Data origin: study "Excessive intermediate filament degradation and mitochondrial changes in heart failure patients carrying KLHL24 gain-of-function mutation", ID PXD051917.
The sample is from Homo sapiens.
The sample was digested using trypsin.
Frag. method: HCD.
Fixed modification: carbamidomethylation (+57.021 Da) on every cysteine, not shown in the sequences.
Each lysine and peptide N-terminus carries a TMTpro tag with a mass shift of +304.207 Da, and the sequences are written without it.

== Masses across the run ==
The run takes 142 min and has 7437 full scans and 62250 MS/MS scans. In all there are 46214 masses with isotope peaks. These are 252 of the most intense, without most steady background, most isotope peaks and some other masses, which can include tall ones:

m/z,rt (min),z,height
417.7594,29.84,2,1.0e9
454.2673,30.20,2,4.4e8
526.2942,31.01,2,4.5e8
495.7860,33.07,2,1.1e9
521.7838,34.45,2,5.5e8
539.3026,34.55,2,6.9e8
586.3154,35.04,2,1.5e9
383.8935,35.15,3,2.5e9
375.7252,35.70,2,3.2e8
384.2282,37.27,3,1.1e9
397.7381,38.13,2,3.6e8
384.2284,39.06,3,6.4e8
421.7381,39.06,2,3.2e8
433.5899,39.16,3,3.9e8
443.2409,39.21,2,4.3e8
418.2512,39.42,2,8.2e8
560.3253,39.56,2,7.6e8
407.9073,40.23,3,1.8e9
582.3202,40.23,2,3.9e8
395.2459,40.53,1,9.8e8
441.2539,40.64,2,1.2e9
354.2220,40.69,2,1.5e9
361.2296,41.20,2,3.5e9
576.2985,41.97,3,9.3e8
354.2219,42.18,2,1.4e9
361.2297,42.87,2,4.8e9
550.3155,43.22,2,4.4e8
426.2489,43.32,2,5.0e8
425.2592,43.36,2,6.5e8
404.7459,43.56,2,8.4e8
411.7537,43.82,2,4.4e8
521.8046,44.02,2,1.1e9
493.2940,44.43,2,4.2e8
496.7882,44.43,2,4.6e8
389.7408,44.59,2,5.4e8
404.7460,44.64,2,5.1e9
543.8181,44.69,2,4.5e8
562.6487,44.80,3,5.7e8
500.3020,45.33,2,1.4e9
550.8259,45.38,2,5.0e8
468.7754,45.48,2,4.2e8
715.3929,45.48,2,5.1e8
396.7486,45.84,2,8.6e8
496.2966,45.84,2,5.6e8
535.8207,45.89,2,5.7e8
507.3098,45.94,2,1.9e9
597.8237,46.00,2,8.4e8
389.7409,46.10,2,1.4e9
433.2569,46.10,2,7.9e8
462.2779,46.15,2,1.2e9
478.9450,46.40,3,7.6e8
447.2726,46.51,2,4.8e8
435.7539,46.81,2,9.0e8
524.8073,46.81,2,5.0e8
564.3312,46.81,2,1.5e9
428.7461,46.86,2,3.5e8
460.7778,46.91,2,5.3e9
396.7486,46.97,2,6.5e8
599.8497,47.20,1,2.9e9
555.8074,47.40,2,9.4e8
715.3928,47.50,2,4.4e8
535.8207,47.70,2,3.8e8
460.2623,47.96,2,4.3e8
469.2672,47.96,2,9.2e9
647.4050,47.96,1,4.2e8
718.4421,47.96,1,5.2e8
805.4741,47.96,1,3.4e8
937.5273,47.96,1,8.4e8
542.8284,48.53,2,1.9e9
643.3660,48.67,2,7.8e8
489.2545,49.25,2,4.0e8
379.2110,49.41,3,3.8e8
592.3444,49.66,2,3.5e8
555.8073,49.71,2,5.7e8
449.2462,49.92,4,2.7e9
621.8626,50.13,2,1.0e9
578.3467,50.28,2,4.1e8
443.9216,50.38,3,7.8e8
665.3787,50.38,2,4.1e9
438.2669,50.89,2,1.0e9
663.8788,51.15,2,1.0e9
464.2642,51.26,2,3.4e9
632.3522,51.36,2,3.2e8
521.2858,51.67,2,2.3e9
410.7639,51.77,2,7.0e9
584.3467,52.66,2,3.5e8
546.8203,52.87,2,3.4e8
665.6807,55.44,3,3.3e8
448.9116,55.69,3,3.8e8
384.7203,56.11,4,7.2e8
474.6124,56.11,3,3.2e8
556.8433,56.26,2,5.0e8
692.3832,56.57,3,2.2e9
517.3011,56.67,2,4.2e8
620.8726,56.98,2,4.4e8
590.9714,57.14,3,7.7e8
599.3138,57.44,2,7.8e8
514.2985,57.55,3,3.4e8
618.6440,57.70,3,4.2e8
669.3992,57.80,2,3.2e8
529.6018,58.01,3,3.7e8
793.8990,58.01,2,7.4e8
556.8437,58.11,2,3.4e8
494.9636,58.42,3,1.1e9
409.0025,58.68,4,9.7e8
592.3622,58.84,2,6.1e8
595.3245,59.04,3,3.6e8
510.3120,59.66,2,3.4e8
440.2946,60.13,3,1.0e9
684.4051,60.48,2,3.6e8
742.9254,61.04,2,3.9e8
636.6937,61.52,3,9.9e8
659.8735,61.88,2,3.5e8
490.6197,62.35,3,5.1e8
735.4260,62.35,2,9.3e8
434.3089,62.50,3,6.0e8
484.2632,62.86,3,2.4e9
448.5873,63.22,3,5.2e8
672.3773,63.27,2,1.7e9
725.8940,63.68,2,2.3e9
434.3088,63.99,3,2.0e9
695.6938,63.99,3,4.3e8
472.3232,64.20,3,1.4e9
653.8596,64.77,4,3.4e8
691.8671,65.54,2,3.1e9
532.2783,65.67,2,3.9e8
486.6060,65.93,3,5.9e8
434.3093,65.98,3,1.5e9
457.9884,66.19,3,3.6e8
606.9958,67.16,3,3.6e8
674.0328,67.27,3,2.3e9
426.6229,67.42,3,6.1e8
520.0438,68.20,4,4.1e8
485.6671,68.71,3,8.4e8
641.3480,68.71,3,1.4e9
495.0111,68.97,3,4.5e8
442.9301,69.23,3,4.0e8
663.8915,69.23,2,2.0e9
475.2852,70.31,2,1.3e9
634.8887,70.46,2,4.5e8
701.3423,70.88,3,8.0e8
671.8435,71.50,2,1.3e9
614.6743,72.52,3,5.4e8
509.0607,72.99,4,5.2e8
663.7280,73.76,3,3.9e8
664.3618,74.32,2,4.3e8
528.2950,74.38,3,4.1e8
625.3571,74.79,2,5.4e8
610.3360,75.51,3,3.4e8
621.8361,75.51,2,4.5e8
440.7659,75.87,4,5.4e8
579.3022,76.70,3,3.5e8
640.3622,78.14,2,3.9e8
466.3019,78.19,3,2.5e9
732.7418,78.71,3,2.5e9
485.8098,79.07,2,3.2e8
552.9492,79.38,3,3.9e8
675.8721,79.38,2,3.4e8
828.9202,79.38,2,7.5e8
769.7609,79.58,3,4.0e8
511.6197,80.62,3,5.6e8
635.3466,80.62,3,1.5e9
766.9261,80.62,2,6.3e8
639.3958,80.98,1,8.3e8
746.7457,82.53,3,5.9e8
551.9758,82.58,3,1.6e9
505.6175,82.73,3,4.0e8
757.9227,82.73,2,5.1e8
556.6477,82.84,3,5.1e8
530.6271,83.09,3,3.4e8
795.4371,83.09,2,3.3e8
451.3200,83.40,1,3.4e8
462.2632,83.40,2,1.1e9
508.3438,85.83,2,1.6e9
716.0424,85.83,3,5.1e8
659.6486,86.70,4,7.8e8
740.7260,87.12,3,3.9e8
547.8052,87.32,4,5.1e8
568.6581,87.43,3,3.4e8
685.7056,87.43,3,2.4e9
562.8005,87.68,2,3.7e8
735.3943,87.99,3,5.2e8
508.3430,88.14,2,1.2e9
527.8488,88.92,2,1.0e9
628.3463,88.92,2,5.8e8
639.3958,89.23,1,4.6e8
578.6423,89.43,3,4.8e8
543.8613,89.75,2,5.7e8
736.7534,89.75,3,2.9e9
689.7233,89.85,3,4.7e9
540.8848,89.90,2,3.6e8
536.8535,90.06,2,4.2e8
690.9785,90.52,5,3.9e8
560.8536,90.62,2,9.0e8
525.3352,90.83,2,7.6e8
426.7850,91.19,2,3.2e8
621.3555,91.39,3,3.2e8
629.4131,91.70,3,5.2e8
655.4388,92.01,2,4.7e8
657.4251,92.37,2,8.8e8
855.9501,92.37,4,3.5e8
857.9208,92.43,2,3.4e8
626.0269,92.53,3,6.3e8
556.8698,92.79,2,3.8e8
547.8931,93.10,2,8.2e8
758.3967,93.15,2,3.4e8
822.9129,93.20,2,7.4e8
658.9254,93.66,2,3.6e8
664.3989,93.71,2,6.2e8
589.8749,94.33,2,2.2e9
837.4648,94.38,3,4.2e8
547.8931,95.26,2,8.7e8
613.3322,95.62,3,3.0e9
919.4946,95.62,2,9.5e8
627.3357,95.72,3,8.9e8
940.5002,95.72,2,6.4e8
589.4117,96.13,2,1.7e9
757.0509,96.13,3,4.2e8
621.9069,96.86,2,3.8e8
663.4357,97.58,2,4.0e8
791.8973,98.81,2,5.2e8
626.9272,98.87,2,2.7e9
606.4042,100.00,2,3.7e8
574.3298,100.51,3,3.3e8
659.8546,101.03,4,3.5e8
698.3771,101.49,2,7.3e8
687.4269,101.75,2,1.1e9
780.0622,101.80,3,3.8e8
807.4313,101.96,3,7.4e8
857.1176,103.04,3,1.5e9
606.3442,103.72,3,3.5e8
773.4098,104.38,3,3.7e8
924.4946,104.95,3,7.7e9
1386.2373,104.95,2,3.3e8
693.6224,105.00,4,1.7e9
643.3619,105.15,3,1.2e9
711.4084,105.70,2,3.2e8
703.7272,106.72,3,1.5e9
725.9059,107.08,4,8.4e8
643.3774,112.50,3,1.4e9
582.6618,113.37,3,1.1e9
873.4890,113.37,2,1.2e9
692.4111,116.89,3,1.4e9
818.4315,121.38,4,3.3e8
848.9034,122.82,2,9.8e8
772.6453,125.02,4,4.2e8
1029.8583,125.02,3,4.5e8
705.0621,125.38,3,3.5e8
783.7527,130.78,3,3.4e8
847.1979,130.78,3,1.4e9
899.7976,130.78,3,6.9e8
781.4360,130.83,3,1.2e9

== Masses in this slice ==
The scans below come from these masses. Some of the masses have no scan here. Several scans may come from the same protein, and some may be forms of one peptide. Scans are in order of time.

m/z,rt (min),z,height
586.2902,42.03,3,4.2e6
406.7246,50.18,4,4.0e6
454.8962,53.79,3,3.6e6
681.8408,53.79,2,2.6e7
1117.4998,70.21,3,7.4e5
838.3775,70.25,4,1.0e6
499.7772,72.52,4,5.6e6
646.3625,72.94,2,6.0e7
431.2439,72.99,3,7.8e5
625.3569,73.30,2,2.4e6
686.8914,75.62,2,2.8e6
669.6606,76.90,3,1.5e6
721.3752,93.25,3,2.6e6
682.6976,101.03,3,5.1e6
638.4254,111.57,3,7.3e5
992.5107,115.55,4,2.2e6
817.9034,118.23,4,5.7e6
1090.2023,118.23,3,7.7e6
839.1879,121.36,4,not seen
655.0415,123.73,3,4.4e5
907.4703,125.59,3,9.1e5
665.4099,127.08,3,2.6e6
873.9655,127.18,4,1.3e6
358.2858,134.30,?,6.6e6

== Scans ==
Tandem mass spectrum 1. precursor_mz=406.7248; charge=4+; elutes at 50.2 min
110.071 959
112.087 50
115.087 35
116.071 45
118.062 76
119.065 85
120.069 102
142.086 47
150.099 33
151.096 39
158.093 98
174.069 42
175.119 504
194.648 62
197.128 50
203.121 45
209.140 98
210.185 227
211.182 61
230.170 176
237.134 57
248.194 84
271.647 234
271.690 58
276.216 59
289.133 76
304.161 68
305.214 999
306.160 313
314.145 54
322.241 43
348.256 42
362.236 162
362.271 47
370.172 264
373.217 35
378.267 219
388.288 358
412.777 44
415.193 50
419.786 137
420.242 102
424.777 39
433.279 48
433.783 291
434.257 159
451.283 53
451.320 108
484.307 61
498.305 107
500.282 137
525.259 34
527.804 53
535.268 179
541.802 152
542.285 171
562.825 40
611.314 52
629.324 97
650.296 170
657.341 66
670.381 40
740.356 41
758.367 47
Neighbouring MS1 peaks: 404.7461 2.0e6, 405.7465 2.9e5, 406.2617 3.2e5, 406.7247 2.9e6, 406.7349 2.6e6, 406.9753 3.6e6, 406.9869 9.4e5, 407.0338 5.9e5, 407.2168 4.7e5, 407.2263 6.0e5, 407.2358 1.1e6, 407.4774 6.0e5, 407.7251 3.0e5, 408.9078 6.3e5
Likeliest peptide: DDDKHVMR
Conf.: 0.99
Next best: none
Protein: Coiled-coil domain-containing protein 124 (CCDC124, Q96CT7)
Ion assignments: 110.071 = Imm-H; 112.087 = Imm-R-NH3; 158.093 = y1-NH3; 175.119 = y1; 271.647 = y4++; 289.133 = y2-NH3; 305.214 = intact tag; 306.160 = y2; 420.242 = b1; 525.259 = y4-NH3; 535.268 = b2; 541.802 = b4++; 542.285 = y4; 650.296 = b3

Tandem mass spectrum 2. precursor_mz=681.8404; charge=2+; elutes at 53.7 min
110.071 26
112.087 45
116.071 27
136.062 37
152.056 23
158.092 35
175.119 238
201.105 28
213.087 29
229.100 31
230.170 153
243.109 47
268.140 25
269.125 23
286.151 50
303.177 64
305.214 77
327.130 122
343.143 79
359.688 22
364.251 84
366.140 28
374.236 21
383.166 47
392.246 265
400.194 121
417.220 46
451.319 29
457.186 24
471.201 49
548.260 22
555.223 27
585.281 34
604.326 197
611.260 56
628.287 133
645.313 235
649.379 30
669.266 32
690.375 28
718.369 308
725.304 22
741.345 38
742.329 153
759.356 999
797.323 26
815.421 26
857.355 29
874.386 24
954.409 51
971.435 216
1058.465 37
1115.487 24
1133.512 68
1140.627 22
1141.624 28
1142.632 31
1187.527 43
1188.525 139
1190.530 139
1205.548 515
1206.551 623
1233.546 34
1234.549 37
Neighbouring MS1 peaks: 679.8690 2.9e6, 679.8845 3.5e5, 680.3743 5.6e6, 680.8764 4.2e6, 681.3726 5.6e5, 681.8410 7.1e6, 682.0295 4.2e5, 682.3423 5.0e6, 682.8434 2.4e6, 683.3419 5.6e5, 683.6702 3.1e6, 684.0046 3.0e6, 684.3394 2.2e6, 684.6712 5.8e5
Likeliest peptide: SPDNPMNQR
Conf.: 0.99
Next best: none
Protein: Coiled-coil domain-containing protein 124 (CCDC124, Q96CT7)
Ion assignments: 112.087 = Imm-R-NH3; 158.092 = y1-NH3; 175.119 = y1; 201.105 = internal-PM-CO; 213.087 = internal-PD; 229.100 = internal-PM; 243.109 = internal-NQ; 286.151 = y2-NH3; 303.177 = y2; 305.214 = intact tag; 327.130 = internal-PDN; 343.143 = internal-NPM; 364.251 = a1; 392.246 = b1; 400.194 = y3-NH3; 417.220 = y3; 457.186 = internal-NPMN; 471.201 = internal-PMNQ; 548.260 = y4; 555.223 = internal-PDNPM; 604.326 = b3; 628.287 = y5-NH3; 645.313 = y5; 669.266 = internal-PDNPMN; 690.375 = a4; 718.369 = b4; 742.329 = y6-NH3; 759.356 = y6; 815.421 = b5; 857.355 = y7-NH3; 874.386 = y7; 954.409 = y8-NH3; 971.435 = y8

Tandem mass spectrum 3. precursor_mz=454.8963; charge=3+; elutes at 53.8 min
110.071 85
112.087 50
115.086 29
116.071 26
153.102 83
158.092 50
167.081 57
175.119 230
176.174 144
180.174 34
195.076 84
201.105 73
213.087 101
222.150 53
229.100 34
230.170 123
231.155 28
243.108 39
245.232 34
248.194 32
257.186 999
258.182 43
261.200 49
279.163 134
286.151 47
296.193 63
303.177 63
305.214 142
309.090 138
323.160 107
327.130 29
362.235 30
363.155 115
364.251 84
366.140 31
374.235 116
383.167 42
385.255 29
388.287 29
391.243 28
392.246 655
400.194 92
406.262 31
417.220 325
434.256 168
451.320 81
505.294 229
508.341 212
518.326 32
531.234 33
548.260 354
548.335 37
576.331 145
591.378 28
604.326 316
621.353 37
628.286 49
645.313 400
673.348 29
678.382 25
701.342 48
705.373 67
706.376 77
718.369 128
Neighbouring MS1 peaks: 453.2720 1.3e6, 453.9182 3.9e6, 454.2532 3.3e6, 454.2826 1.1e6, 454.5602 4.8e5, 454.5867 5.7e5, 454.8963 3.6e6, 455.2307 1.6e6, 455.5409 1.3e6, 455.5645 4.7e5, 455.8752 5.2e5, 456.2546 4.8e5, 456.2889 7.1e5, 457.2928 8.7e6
Same neutral mass as scan 2, at another charge and at about the same time. The peaks in common include that scan's b1, b3, b4, y1, y2, y3, y4 and y5.
Likeliest peptide: SPDNPMNQR
Conf.: 0.99
Next best: none
Protein: Coiled-coil domain-containing protein 124 (CCDC124, Q96CT7)
Ion assignments: 112.087 = Imm-R-NH3; 158.092 = y1-NH3; 175.119 = y1; 201.105 = internal-PM-CO; 213.087 = internal-PD; 229.100 = internal-PM; 243.108 = internal-NQ; 286.151 = y2-NH3; 303.177 = y2; 305.214 = intact tag; 323.160 = y5++; 327.130 = internal-PDN; 364.251 = a1; 392.246 = b1; 400.194 = y3-NH3; 417.220 = y3; 531.234 = y4-NH3; 548.260 = y4; 576.331 = a3; 604.326 = b3; 628.286 = y5-NH3; 645.313 = y5; 701.342 = b4-NH3; 718.369 = b4

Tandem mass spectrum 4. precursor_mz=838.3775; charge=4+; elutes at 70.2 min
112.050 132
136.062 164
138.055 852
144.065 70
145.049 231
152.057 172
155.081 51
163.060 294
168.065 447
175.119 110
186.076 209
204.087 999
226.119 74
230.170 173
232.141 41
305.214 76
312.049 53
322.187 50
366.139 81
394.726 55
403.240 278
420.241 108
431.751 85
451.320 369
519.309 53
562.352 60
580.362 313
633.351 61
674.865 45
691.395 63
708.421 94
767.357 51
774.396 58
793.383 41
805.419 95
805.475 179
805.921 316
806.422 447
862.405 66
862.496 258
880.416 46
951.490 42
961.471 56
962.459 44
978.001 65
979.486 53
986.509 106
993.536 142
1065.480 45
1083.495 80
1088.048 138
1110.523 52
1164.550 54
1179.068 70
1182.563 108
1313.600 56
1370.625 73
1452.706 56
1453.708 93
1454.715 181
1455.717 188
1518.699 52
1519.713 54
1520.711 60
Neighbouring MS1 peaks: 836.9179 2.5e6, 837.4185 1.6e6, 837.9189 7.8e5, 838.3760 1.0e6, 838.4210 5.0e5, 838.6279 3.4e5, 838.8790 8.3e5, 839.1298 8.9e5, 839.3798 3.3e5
Likeliest peptide: DVNCSVMGPQEK carrying about 1378 Da of N-glycan of unsettled composition
Conf.: 0.90
Next best: none
Protein: Dipeptidyl peptidase 1 (CTSC, P53634)
Ion assignments: 138.055 = ox HexNAc fragment; 144.065 = ox HexNAc fragment; 155.081 = internal-GP; 168.065 = ox HexNAc-2H2O; 186.076 = ox HexNAc-H2O; 204.087 = ox HexNAc; 226.119 = internal-PQ; 305.214 = intact tag; 366.139 = ox HexHexNAc; 394.726 = y4-NH3++; 403.240 = y4++; 420.241 = b1; 431.751 = y5++; 451.320 = y1; 519.309 = b2; 562.352 = y2-H2O; 580.362 = y2; 633.351 = b3; 691.395 = y3-NH3; 708.421 = y3; 793.383 = b4; 805.475 = y4; 862.405 = b5-H2O; 862.496 = y5; 880.416 = b5; 951.490 = a6; 961.471 = b6-H2O; 962.459 = b6-NH3; 979.486 = b6; 986.509 = Y0++; 993.536 = y6; 1088.048 = Y1++; 1110.523 = b7; 1453.708 = y10

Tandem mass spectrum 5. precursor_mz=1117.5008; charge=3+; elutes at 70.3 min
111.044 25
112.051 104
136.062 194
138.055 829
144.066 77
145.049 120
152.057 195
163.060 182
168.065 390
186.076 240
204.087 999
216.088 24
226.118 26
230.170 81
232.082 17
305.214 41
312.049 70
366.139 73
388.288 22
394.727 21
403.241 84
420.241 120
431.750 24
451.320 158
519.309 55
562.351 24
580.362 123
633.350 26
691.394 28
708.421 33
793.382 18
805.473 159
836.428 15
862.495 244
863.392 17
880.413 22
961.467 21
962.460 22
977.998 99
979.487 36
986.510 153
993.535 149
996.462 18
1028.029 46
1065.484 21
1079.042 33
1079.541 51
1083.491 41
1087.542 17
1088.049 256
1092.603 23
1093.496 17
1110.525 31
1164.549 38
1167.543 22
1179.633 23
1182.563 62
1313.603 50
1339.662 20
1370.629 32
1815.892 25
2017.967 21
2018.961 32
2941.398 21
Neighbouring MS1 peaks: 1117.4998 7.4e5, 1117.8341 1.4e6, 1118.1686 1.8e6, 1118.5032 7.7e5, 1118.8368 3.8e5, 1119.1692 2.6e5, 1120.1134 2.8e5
Likeliest peptide: DVN[Glycan:HexNAc2Hex6]CSVMGPQEK
Conf.: 0.90
Next best: none
Protein: Dipeptidyl peptidase 1 (CTSC, P53634)
Ion assignments: 138.055 = ox HexNAc fragment; 144.066 = ox HexNAc fragment; 168.065 = ox HexNAc-2H2O; 186.076 = ox HexNAc-H2O; 204.087 = ox HexNAc; 226.118 = internal-PQ; 305.214 = intact tag; 366.139 = ox HexHexNAc; 394.727 = y4-NH3++; 403.241 = y4++; 420.241 = b1; 431.750 = y5++; 451.320 = y1; 519.309 = b2; 562.351 = y2-H2O; 580.362 = y2; 633.350 = b3; 691.394 = y3-NH3; 708.421 = y3; 793.382 = b4; 805.473 = y4; 862.495 = y5; 863.392 = b5-NH3; 880.413 = b5; 961.467 = b6-H2O; 962.460 = b6-NH3; 979.487 = b6; 986.510 = Y0++; 993.535 = y6; 1088.049 = Y1++; 1092.603 = y7; 1093.496 = b7-NH3; 1110.525 = b7; 1167.543 = b8; 1179.633 = y8; 1339.662 = y9

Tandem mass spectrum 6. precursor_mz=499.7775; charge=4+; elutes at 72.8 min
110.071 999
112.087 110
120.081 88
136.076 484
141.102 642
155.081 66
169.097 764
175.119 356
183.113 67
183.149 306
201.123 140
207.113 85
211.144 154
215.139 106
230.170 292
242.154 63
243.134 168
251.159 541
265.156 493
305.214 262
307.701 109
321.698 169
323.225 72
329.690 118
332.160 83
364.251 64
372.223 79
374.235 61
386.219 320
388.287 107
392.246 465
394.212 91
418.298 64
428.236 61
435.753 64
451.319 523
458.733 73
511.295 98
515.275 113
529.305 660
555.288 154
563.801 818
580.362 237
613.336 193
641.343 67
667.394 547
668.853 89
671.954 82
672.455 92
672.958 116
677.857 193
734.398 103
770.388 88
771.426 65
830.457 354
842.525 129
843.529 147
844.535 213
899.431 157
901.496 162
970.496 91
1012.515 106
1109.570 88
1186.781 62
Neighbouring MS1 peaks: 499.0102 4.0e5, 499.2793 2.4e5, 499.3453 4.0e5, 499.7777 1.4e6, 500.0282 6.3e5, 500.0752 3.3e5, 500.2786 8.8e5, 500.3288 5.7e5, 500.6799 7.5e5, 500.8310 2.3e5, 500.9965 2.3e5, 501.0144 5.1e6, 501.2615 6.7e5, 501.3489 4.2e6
Likeliest peptide: SHLEVPLEENVNRR
Conf.: 0.99
Next best: none
Protein: Coiled-coil domain-containing protein 124 (CCDC124, Q96CT7)
Ion assignments: 110.071 = Imm-H; 112.087 = Imm-R-NH3; 175.119 = y1; 183.149 = internal-PL-CO; 211.144 = internal-PL; 215.139 = internal-LE-CO; 243.134 = internal-LE; 265.156 = b2++; 305.214 = intact tag; 321.698 = b3++; 329.690 = y5++; 364.251 = a1; 386.219 = b4++; 392.246 = b1; 394.212 = y6++; 428.236 = y3-NH3; 435.753 = b5++; 458.733 = y7++; 511.295 = b2-H2O; 515.275 = y8++; 529.305 = b2; 555.288 = y9-NH3++; 563.801 = y9++; 613.336 = y10++; 641.343 = y5-NH3; 668.853 = y11-H2O++; 677.857 = y11++; 734.398 = y12++; 770.388 = y6-NH3; 771.426 = b4; 899.431 = y7-NH3; 1012.515 = y8-NH3; 1109.570 = y9-NH3

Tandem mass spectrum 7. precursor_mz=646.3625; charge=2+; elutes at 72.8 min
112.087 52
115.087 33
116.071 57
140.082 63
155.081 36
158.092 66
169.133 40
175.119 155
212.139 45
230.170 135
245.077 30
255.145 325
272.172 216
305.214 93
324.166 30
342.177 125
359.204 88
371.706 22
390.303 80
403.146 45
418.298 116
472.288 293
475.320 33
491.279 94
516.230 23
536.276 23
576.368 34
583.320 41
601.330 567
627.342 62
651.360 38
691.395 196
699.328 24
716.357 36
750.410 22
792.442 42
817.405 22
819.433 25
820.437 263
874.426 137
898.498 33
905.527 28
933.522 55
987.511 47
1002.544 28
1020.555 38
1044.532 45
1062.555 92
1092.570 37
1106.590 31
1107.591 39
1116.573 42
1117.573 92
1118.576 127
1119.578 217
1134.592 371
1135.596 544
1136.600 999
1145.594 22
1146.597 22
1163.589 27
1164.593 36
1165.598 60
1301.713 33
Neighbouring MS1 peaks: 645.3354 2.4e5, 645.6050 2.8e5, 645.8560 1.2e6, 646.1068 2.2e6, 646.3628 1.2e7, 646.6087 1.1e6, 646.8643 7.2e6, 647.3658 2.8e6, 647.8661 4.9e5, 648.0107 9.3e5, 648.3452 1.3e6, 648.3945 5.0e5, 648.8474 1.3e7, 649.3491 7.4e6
Likeliest peptide: LGTDEISPR
Conf.: 0.99
Next best: none
Protein: Unconventional myosin-Ic (MYO1C, O00159)
Ion assignments: 112.087 = Imm-R-NH3; 158.092 = y1-NH3; 175.119 = y1; 245.077 = internal-DE; 255.145 = y2-NH3; 272.172 = y2; 305.214 = intact tag; 342.177 = y3-NH3; 359.204 = y3; 390.303 = a1; 403.146 = internal-GTDE; 418.298 = b1; 472.288 = y4; 475.320 = b2; 576.368 = b3; 583.320 = y5-H2O; 601.330 = y5; 691.395 = b4; 699.328 = y6-NH3; 716.357 = y6; 792.442 = a5; 817.405 = y7; 820.437 = b5; 874.426 = y8; 905.527 = a6; 933.522 = b6; 1002.544 = b7-H2O; 1020.555 = b7

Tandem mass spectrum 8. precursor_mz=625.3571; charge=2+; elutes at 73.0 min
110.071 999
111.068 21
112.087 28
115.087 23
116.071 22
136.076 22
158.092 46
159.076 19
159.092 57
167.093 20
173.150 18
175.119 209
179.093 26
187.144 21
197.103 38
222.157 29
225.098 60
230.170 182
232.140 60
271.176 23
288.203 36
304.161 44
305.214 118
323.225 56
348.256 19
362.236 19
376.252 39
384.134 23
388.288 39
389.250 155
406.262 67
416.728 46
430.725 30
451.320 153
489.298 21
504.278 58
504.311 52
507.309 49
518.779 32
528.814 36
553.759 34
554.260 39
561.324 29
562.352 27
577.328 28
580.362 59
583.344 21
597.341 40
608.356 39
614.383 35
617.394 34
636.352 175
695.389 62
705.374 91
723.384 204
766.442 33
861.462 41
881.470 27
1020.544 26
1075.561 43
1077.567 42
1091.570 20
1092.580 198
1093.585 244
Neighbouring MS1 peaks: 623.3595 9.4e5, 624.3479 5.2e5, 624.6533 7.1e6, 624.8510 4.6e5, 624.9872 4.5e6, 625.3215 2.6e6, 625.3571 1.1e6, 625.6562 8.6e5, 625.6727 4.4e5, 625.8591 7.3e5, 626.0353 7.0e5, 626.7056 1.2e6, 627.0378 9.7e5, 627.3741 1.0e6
Likeliest peptide: AQIEDTLR
Conf.: 0.99
Next best: none
Protein: Coiled-coil domain-containing protein 124 (CCDC124, Q96CT7)
Ion assignments: 112.087 = Imm-R-NH3; 158.092 = y1-NH3; 175.119 = y1; 271.176 = y2-NH3; 288.203 = y2; 305.214 = intact tag; 348.256 = a1; 376.252 = b1; 389.250 = y3; 504.278 = y4; 504.311 = b2; 617.394 = b3; 861.462 = b5
Further peaks fit a co-eluting peptide: TTESHMDWEK (3+), giving 451.320 = y1; 507.309 = b2; 580.362 = y2; 636.352 = b3; 723.384 = b4; 766.442 = y3; 881.470 = y4

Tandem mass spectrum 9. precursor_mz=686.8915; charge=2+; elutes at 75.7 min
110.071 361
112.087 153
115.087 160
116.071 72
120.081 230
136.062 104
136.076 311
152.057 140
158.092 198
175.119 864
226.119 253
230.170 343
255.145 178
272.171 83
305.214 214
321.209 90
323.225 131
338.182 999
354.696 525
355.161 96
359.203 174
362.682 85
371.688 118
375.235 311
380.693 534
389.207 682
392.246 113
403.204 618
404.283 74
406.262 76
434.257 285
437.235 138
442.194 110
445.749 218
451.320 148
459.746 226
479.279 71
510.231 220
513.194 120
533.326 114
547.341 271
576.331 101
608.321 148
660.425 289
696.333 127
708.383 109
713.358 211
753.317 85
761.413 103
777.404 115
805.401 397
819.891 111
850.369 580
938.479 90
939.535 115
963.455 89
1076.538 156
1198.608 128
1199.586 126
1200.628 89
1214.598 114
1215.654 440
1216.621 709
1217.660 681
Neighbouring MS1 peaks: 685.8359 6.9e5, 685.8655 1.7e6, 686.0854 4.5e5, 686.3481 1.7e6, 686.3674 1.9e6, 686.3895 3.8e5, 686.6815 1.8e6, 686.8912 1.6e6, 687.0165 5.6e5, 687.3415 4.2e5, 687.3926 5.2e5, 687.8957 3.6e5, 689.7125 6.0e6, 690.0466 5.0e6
Likeliest peptide: ELIPQESPR
Conf.: 0.98
Next best: none
Protein: Splicing factor ESS-2 homolog (ESS2, Q96DF8)
Ion assignments: 112.087 = Imm-R-NH3; 158.092 = y1-NH3; 175.119 = y1; 255.145 = y2-NH3; 272.171 = y2; 305.214 = intact tag; 359.203 = y3; 406.262 = a1; 434.257 = b1; 547.341 = b2; 660.425 = b3; 696.333 = y6-NH3; 713.358 = y6; 939.535 = y8

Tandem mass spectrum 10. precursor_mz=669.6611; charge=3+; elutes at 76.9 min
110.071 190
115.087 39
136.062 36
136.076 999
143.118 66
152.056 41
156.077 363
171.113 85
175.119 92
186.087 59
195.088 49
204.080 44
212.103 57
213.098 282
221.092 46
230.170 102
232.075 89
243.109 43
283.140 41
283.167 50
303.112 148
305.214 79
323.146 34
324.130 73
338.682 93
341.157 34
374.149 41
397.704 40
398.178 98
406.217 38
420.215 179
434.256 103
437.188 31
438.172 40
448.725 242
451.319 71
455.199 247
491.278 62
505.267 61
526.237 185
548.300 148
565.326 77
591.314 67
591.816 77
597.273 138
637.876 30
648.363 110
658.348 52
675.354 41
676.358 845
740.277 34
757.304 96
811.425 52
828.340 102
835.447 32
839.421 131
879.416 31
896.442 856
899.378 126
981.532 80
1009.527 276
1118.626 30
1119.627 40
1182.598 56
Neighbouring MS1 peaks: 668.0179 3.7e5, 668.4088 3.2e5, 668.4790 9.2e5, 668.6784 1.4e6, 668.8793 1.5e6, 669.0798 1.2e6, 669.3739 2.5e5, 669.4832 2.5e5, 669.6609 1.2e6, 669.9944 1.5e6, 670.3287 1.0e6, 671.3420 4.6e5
Likeliest peptide: unknown

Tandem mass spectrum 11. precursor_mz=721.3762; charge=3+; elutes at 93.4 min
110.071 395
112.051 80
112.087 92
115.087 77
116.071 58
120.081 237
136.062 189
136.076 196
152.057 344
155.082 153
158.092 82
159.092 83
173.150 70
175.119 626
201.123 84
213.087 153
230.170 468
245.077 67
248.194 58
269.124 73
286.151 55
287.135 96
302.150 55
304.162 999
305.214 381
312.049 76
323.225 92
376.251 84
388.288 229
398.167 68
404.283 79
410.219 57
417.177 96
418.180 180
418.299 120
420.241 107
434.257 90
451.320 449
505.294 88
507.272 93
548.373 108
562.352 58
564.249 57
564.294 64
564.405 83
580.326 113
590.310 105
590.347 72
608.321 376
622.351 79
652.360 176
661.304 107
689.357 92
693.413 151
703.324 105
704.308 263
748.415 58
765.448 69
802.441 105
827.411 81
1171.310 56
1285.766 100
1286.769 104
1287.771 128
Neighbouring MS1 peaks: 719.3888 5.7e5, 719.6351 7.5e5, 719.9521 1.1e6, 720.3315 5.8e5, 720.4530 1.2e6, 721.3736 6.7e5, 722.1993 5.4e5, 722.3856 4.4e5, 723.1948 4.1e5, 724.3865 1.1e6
Likeliest peptide: unassigned

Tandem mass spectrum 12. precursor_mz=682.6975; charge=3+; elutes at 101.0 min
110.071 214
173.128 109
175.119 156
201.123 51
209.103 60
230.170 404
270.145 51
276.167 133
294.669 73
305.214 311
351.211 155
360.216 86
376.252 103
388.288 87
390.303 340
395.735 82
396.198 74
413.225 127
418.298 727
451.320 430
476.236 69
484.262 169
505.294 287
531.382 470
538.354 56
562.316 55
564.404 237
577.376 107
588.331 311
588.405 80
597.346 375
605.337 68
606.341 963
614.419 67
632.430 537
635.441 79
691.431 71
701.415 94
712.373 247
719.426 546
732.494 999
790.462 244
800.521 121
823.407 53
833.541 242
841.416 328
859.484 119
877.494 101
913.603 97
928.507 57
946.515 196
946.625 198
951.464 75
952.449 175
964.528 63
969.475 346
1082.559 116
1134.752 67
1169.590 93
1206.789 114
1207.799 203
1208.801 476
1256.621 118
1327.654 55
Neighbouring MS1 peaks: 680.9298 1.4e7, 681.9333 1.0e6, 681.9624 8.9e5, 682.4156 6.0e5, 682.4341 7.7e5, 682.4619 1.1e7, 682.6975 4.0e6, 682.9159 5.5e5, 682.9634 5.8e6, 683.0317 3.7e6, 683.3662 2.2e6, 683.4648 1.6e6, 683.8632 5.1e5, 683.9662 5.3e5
Likeliest peptide: AETLASSLQEDLAHTR
Conf.: 0.99
Next best: none
Protein: Cytospin-A (SPECC1L, Q69YQ0)
Ion assignments: 110.071 = Imm-H; 173.128 = internal-SL-CO; 175.119 = y1; 201.123 = internal-SL; 209.103 = internal-AH; 276.167 = y2; 305.214 = intact tag; 376.252 = b1; 396.198 = y3-NH3; 413.225 = y3; 476.236 = y8-H2O++; 484.262 = y4; 505.294 = b2; 588.331 = b3-H2O; 597.346 = y5; 606.341 = b3; 691.431 = a4; 701.415 = b4-H2O; 712.373 = y6; 719.426 = b4; 790.462 = b5; 823.407 = y7-H2O; 841.416 = y7; 859.484 = b6-H2O; 877.494 = b6; 946.515 = b7-H2O; 951.464 = y8-H2O; 952.449 = y8-NH3; 964.528 = b7; 969.475 = y8; 1082.559 = y9; 1169.590 = y10; 1256.621 = y11; 1327.654 = y12
Further peaks fit a co-eluting peptide: ILTPALK (2+), giving 451.320 = y1; 531.382 = b2; 564.404 = y2; 632.430 = b3; 635.441 = y3; 732.494 = y4; 800.521 = b5; 833.541 = y5; 913.603 = b6; 946.625 = y6

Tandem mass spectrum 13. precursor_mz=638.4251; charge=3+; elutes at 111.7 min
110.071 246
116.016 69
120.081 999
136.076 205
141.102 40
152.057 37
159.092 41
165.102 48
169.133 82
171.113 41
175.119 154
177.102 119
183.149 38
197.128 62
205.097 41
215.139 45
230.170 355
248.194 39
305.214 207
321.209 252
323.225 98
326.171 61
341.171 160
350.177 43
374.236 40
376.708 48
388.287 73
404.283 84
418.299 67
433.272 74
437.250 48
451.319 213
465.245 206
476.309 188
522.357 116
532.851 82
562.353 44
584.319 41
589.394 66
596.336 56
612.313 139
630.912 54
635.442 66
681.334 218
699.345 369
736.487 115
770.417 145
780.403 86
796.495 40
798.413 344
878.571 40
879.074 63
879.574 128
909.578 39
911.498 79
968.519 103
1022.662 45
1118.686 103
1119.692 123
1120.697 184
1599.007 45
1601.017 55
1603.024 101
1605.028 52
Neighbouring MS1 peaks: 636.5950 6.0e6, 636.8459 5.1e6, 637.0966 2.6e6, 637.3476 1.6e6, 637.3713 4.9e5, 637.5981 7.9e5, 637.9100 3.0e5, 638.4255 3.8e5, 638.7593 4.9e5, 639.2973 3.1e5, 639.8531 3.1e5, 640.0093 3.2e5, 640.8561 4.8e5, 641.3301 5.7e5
Likeliest peptide: VKDLLTLAK
Conf.: 0.90
Next best: none
Protein: Cytospin-A (SPECC1L, Q69YQ0)
Ion assignments: 305.214 = intact tag; 404.283 = b1; 451.319 = y1; 476.309 = b3++; 522.357 = y2; 532.851 = b4++; 589.394 = b5++; 630.912 = b6-H2O++; 635.442 = y3; 736.487 = y4

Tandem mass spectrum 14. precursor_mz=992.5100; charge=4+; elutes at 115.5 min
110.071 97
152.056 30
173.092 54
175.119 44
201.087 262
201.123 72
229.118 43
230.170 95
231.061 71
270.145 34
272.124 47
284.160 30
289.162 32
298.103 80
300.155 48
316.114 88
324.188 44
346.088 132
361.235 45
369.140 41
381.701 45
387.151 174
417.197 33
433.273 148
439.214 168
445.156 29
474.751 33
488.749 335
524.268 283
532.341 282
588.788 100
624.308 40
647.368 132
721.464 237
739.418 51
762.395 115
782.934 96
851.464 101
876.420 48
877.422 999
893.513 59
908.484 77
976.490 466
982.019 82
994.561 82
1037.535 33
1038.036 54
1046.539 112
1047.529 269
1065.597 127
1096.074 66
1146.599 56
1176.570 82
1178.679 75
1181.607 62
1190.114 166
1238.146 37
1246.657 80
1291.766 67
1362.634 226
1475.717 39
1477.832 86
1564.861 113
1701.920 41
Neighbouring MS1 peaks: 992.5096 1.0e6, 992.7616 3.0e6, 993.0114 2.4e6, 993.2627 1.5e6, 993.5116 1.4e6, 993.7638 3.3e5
Likeliest peptide: GAVDDDVAEADIISTVEFNHSGELLATGDKGGR
Conf.: 0.99
Next best: none
Protein: Serine/threonine-protein phosphatase 2A 55 kDa regulatory subunit B alpha isoform (PPP2R2A, P63151)
Ion assignments: 110.071 = Imm-H; 173.092 = internal-AT; 175.119 = y1; 201.087 = internal-AE; 201.123 = internal-IS; 229.118 = internal-DI; 231.061 = internal-DD; 272.124 = internal-AEA; 289.162 = y3; 298.103 = internal-EAD-H2O; 300.155 = internal-VAE; 316.114 = internal-EAD; 346.088 = internal-DDD; 361.235 = y4++; 387.151 = internal-AEAD; 417.197 = internal-STVE; 433.273 = b2; 445.156 = internal-VDDD; 532.341 = b3; 647.368 = b4; 721.464 = y4; 739.418 = y12++; 762.395 = b5; 782.934 = y13++; 851.464 = y14++; 877.422 = b6; 893.513 = y6; 908.484 = y15++; 976.490 = b7; 982.019 = y16++; 994.561 = y7; 1037.535 = y17-H2O++; 1038.036 = y17-NH3++; 1046.539 = y17++; 1047.529 = b8; 1065.597 = y8; 1096.074 = y18++; 1146.599 = y19++; 1176.570 = b9; 1178.679 = y9; 1181.607 = y20-NH3++; 1190.114 = y20++; 1238.146 = y21-NH3++; 1246.657 = y21++; 1291.766 = y10; 1362.634 = b11; 1475.717 = b12; 1477.832 = y12; 1564.861 = y13; 1701.920 = y14

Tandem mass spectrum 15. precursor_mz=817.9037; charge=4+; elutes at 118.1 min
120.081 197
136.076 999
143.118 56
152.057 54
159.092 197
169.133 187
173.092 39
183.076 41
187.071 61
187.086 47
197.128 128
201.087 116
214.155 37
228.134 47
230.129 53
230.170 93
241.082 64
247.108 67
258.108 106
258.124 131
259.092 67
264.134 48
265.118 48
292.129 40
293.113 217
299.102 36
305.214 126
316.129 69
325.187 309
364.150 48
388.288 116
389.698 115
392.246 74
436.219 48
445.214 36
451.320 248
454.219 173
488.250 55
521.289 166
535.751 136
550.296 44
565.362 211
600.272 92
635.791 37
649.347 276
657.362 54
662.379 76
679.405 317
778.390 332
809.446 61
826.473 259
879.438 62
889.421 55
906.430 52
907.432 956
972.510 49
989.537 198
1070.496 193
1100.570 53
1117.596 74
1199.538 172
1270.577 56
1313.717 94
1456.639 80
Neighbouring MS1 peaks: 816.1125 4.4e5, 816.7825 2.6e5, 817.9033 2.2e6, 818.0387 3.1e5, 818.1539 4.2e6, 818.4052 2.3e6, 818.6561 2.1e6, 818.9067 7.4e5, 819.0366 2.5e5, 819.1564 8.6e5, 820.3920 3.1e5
Likeliest peptide: SEQEEYEAEGIAWEPVQYFNNK
Conf.: 0.99
Next best: none
Protein: Unconventional myosin-Ic (MYO1C, O00159)
Ion assignments: 120.081 = Imm-F; 136.076 = Imm-Y; 159.092 = Imm-W; 169.133 = internal-PV-CO; 173.092 = internal-EA-CO; 183.076 = internal-EA-H2O; 187.071 = internal-EG; 197.128 = internal-PV; 201.087 = internal-EA; 228.134 = internal-VQ; 230.129 = internal-AW-CO; 241.082 = internal-EE-H2O; 258.108 = internal-EQ; 258.124 = internal-AW; 259.092 = internal-EE; 264.134 = internal-QY-CO; 265.118 = internal-EY-CO; 292.129 = internal-QY; 293.113 = internal-EY; 305.214 = intact tag; 316.129 = internal-WE; 325.187 = internal-PVQ; 364.150 = internal-YEA; 392.246 = b1; 451.320 = y1; 488.250 = internal-PVQY; 521.289 = b2; 565.362 = y2; 649.347 = b3; 657.362 = y8++; 662.379 = y3-NH3; 679.405 = y3; 778.390 = b4; 809.446 = y4-NH3; 826.473 = y4; 879.438 = a5; 889.421 = b5-H2O; 907.432 = b5; 972.510 = y5-NH3; 989.537 = y5; 1070.496 = b6; 1100.570 = y6-NH3; 1117.596 = y6; 1199.538 = b7; 1270.577 = b8; 1313.717 = y8; 1456.639 = b10

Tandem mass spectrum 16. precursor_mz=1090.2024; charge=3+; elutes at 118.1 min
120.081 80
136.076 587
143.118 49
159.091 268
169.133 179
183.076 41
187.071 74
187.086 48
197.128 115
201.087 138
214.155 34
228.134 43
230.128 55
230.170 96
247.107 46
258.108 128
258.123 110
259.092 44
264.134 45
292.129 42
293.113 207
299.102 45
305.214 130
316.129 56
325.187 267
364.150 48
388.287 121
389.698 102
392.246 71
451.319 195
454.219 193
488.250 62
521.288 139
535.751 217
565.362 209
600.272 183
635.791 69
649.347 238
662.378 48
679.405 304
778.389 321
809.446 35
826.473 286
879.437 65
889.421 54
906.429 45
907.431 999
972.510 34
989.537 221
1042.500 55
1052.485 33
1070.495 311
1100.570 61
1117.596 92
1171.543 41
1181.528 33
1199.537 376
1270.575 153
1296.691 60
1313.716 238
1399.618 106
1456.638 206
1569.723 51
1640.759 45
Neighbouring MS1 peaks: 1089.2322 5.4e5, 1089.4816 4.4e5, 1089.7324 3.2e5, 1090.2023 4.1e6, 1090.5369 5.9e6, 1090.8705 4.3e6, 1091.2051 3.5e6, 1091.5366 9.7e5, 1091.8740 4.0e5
The same neutral mass as scan 15, in a different charge state and at about the same time. The peaks in common include scan 15's b10, y1, y2, y3, y4, y5, y6 and y8.
Likeliest peptide: SEQEEYEAEGIAWEPVQYFNNK
Conf.: 0.99
Next best: none
Protein: Unconventional myosin-Ic (MYO1C, O00159)
Ion assignments: 120.081 = Imm-F; 136.076 = Imm-Y; 159.091 = Imm-W; 169.133 = internal-PV-CO; 183.076 = internal-EA-H2O; 187.071 = internal-EG; 197.128 = internal-PV; 201.087 = internal-EA; 228.134 = internal-VQ; 230.128 = internal-AW-CO; 258.108 = internal-EQ; 258.123 = internal-AW; 259.092 = internal-EE; 264.134 = internal-QY-CO; 292.129 = internal-QY; 293.113 = internal-EY; 305.214 = intact tag; 316.129 = internal-WE; 325.187 = internal-PVQ; 364.150 = internal-YEA; 392.246 = b1; 451.319 = y1; 488.250 = internal-PVQY; 521.288 = b2; 565.362 = y2; 649.347 = b3; 662.378 = y3-NH3; 679.405 = y3; 778.389 = b4; 809.446 = y4-NH3; 826.473 = y4; 879.437 = a5; 889.421 = b5-H2O; 907.431 = b5; 972.510 = y5-NH3; 989.537 = y5; 1042.500 = a6; 1052.485 = b6-H2O; 1070.495 = b6; 1100.570 = y6-NH3; 1117.596 = y6; 1171.543 = a7; 1181.528 = b7-H2O; 1199.537 = b7; 1270.575 = b8; 1296.691 = y8-NH3; 1313.716 = y8; 1399.618 = b9; 1456.638 = b10; 1569.723 = b11; 1640.759 = b12

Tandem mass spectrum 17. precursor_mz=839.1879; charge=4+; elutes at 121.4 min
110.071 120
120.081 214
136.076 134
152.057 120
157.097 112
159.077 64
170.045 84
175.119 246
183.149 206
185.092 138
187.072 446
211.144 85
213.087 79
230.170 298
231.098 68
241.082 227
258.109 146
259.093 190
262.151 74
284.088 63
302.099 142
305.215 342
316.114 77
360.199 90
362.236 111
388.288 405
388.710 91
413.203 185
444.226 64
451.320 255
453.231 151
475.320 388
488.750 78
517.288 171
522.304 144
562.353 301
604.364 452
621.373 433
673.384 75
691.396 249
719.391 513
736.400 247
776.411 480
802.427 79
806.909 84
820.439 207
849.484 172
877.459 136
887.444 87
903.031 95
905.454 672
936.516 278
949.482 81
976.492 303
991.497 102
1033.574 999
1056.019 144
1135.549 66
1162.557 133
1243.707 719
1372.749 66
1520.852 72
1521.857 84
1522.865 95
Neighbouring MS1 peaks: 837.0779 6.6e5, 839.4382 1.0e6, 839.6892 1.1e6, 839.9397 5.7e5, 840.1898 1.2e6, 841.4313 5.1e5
Likeliest peptide: GLEDGEAGEEEEKEPLPSLDVFLSR
Conf.: 0.99
Next best: none
Protein: Splicing factor ESS-2 homolog (ESS2, Q96DF8)
Ion assignments: 120.081 = Imm-F; 157.097 = internal-PS-CO; 159.077 = internal-GE-CO; 175.119 = y1; 183.149 = internal-PL-CO; 185.092 = internal-PS; 187.072 = internal-GE; 211.144 = internal-PL; 231.098 = internal-EE-CO; 241.082 = internal-EE-H2O; 258.109 = internal-GEA; 259.093 = internal-EE; 262.151 = y2; 284.088 = internal-EDG-H2O; 302.099 = internal-EDG; 305.215 = intact tag; 316.114 = internal-GEE; 362.236 = b1; 413.203 = internal-PSLD; 475.320 = b2; 517.288 = y9++; 522.304 = y4; 562.353 = internal-EK; 604.364 = b3; 621.373 = y5; 691.396 = a4; 719.391 = b4; 736.400 = y6; 776.411 = b5; 820.439 = internal-EEEK; 849.484 = y7; 877.459 = a6; 887.444 = b6-H2O; 903.031 = y13++; 905.454 = b6; 936.516 = y8; 976.492 = b7; 991.497 = b13++; 1033.574 = y9; 1056.019 = b14++; 1162.557 = b9; 1243.707 = y11; 1372.749 = y12

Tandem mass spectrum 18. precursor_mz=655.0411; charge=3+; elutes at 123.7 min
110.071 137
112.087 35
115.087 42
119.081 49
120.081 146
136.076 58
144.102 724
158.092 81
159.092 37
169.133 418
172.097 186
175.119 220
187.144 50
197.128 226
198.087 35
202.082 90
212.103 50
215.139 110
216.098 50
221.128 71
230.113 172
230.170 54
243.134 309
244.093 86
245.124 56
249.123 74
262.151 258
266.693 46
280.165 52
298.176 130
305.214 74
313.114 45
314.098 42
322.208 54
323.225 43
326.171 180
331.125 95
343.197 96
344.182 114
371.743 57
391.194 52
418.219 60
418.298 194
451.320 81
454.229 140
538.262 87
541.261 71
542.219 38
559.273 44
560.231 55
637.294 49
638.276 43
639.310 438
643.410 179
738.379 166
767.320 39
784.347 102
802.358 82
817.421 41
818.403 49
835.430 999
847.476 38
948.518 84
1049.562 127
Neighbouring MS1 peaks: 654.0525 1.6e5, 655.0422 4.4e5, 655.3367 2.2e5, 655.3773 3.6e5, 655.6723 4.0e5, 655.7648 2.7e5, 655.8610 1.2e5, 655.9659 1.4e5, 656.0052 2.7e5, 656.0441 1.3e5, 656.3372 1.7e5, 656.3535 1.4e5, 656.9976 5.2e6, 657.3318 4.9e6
Likeliest peptide: LPQVAMATGQVLFQR
Conf.: 0.90
Next best: none
Protein: Cyclin-L2 (CCNL2, Q96S94)
Ion assignments: 112.087 = Imm-R-NH3; 120.081 = Imm-F; 158.092 = y1-NH3; 175.119 = y1; 305.214 = intact tag; 418.298 = b1; 643.410 = b3; 847.476 = y7; 948.518 = y8

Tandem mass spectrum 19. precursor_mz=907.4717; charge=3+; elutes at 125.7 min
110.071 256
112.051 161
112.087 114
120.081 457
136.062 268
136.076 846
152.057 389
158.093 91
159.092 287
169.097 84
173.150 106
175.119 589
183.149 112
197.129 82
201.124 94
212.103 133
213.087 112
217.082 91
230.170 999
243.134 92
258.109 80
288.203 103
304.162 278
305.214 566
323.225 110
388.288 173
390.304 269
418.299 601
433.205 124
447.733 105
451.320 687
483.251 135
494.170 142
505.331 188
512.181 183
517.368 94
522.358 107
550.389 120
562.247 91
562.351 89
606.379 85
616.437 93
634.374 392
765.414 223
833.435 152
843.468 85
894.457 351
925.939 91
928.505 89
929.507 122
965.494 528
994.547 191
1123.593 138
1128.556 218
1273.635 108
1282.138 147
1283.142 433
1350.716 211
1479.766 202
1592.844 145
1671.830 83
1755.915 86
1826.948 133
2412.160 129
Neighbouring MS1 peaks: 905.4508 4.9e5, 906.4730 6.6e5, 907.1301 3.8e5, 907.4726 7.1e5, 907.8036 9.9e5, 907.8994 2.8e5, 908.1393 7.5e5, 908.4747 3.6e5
Likeliest peptide: LSEMEAYLENIEKEEER
Conf.: 0.99
Next best: none
Protein: U3 small nucleolar ribonucleoprotein protein MPP10 (MPHOSPH10, O00566)
Ion assignments: 112.087 = Imm-R-NH3; 136.076 = Imm-Y; 158.093 = y1-NH3; 175.119 = y1; 217.082 = internal-SE; 243.134 = internal-LE; 304.162 = y2; 305.214 = intact tag; 390.304 = a1; 418.299 = b1; 433.205 = y3; 505.331 = b2; 562.247 = y4; 562.351 = internal-EK; 606.379 = a3; 634.374 = b3; 765.414 = b4; 894.457 = b5; 965.494 = b6; 994.547 = y5; 1123.593 = y6; 1128.556 = b7; 1273.635 = b16++; 1350.716 = y8; 1479.766 = y9; 1592.844 = y10; 1755.915 = y11; 1826.948 = y12

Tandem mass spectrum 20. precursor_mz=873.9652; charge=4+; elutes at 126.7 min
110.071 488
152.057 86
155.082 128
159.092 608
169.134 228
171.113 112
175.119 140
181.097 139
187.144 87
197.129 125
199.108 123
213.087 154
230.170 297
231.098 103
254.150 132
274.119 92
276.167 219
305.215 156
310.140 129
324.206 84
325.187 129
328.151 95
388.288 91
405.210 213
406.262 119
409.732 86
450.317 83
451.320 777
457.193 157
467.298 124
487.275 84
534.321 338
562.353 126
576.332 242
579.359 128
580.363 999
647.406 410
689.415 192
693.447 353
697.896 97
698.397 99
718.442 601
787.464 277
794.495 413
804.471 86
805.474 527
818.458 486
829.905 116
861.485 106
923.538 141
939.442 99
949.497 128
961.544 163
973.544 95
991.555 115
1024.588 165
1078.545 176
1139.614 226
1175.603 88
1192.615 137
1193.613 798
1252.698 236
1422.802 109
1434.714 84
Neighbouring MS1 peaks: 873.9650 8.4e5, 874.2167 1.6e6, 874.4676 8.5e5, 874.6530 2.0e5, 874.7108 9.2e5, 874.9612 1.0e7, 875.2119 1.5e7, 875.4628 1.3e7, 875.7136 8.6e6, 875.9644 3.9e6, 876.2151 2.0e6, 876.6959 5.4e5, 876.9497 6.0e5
Likeliest peptide: AAELEMELNEHSLVIDTLKEVDETR
Conf.: 0.99
Next best: none
Protein: Prefoldin subunit 2 (PFDN2, Q9UHV9)
Ion assignments: 110.071 = Imm-H; 175.119 = y1; 276.167 = y2; 305.215 = intact tag; 405.210 = y3; 576.332 = b3; 689.415 = b4; 697.896 = y9++; 698.397 = y9++ isotope; 818.458 = b5; 829.905 = b12++; 861.485 = y12++; 949.497 = b6; 961.544 = y14++; 1078.545 = b7; 1434.714 = b10
Further peaks fit a co-eluting peptide: TQLASWSDPTEETGPVAGILDTETLEK (4+), giving 451.320 = y1; 534.321 = b2; 580.363 = y2; 647.406 = b3; 693.447 = y3; 718.442 = b4; 794.495 = y4; 805.474 = b5; 923.538 = y5; 991.555 = b6; 1024.588 = y6; 1139.614 = y7; 1193.613 = b8; 1252.698 = y8; 1422.802 = y10

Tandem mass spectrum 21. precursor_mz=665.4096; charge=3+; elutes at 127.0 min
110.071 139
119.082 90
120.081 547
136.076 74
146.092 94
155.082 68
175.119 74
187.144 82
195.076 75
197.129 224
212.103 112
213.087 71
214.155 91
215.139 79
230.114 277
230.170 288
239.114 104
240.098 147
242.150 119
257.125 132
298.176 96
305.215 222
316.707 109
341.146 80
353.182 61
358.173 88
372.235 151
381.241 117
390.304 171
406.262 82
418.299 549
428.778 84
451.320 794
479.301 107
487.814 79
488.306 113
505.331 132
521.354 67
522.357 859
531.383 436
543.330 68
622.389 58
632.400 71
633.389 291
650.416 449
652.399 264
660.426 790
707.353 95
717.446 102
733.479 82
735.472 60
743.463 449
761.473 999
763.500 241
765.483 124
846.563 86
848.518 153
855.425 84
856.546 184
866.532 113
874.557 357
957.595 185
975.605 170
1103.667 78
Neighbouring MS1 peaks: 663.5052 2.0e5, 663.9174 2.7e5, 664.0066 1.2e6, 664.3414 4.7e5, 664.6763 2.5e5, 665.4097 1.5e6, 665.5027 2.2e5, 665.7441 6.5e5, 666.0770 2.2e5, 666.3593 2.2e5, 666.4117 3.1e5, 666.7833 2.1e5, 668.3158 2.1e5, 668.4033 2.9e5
Likeliest peptide: IIETLTQQLQAK
Conf.: 0.99
Next best: none
Protein: Prefoldin subunit 2 (PFDN2, Q9UHV9)
Ion assignments: 187.144 = internal-TL-CO; 197.129 = internal-TL-H2O; 212.103 = internal-TQ-H2O; 214.155 = internal-QL-CO; 215.139 = internal-TL; 230.114 = internal-TQ; 242.150 = internal-QL; 257.125 = internal-QQ; 305.215 = intact tag; 358.173 = internal-TQQ; 390.304 = a1; 418.299 = b1; 451.320 = y1; 505.331 = y2-NH3; 522.357 = y2; 531.383 = b2; 633.389 = y3-NH3; 650.416 = y3; 660.426 = b3; 733.479 = a4; 743.463 = b4-H2O; 761.473 = b4; 763.500 = y4; 846.563 = a5; 856.546 = b5-H2O; 874.557 = b5; 957.595 = b6-H2O; 975.605 = b6; 1103.667 = b7

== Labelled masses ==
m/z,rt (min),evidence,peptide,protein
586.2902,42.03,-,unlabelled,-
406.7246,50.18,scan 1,DDDKHVMR,CCDC124
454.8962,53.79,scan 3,SPDNPMNQR,CCDC124
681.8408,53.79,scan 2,SPDNPMNQR,CCDC124
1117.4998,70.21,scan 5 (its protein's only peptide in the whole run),DVN[Glycan:HexNAc2Hex6]CSVMGPQEK,CTSC (rests on one peptide)
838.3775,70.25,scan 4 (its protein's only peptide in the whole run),"DVNCSVMGPQEK with an N-glycan of about 1378 Da, composition not settled",CTSC (rests on one peptide)
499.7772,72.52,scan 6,SHLEVPLEENVNRR,CCDC124
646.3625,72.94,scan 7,LGTDEISPR,MYO1C
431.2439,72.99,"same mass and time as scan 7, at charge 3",LGTDEISPR,MYO1C
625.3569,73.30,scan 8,AQIEDTLR,CCDC124
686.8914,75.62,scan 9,ELIPQESPR,ESS2
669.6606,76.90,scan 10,unlabelled,-
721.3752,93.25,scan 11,unlabelled,-
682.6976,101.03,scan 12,AETLASSLQEDLAHTR,SPECC1L
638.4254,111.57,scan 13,VKDLLTLAK,SPECC1L
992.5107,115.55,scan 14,GAVDDDVAEADIISTVEFNHSGELLATGDKGGR,PPP2R2A
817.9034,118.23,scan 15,SEQEEYEAEGIAWEPVQYFNNK,MYO1C
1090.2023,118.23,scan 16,SEQEEYEAEGIAWEPVQYFNNK,MYO1C
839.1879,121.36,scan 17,GLEDGEAGEEEEKEPLPSLDVFLSR,ESS2
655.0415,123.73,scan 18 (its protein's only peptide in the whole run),LPQVAMATGQVLFQR,CCNL2 (rests on one peptide)
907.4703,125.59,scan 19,LSEMEAYLENIEKEEER,MPHOSPH10
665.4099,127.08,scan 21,IIETLTQQLQAK,PFDN2
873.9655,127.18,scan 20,AAELEMELNEHSLVIDTLKEVDETR,PFDN2
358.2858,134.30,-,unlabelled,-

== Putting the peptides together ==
- Scans 1, 2, 3, 6 and 8: 4 peptides of Coiled-coil domain-containing protein 124 (CCDC124, Q96CT7). These scans cover residues 41-48, 98-105, 122-135 and 207-215 of its 223 residues.
- Scans 7, 15 and 16: 2 peptides of Unconventional myosin-Ic (MYO1C, O00159). These scans cover residues 456-477 and 901-909 of its 1063 residues.
- Scans 9 and 17: 2 peptides of Splicing factor ESS-2 homolog (ESS2, Q96DF8). These scans cover residues 130-154 and 286-294 of its 476 residues.
- Scans 12 and 13: 2 peptides of Cytospin-A (SPECC1L, Q69YQ0). These scans cover residues 185-193 and 619-634 of its 1117 residues.
- Scans 20 and 21: 2 peptides of Prefoldin subunit 2 (PFDN2, Q9UHV9). These scans cover residues 44-68 and 100-111 of its 154 residues.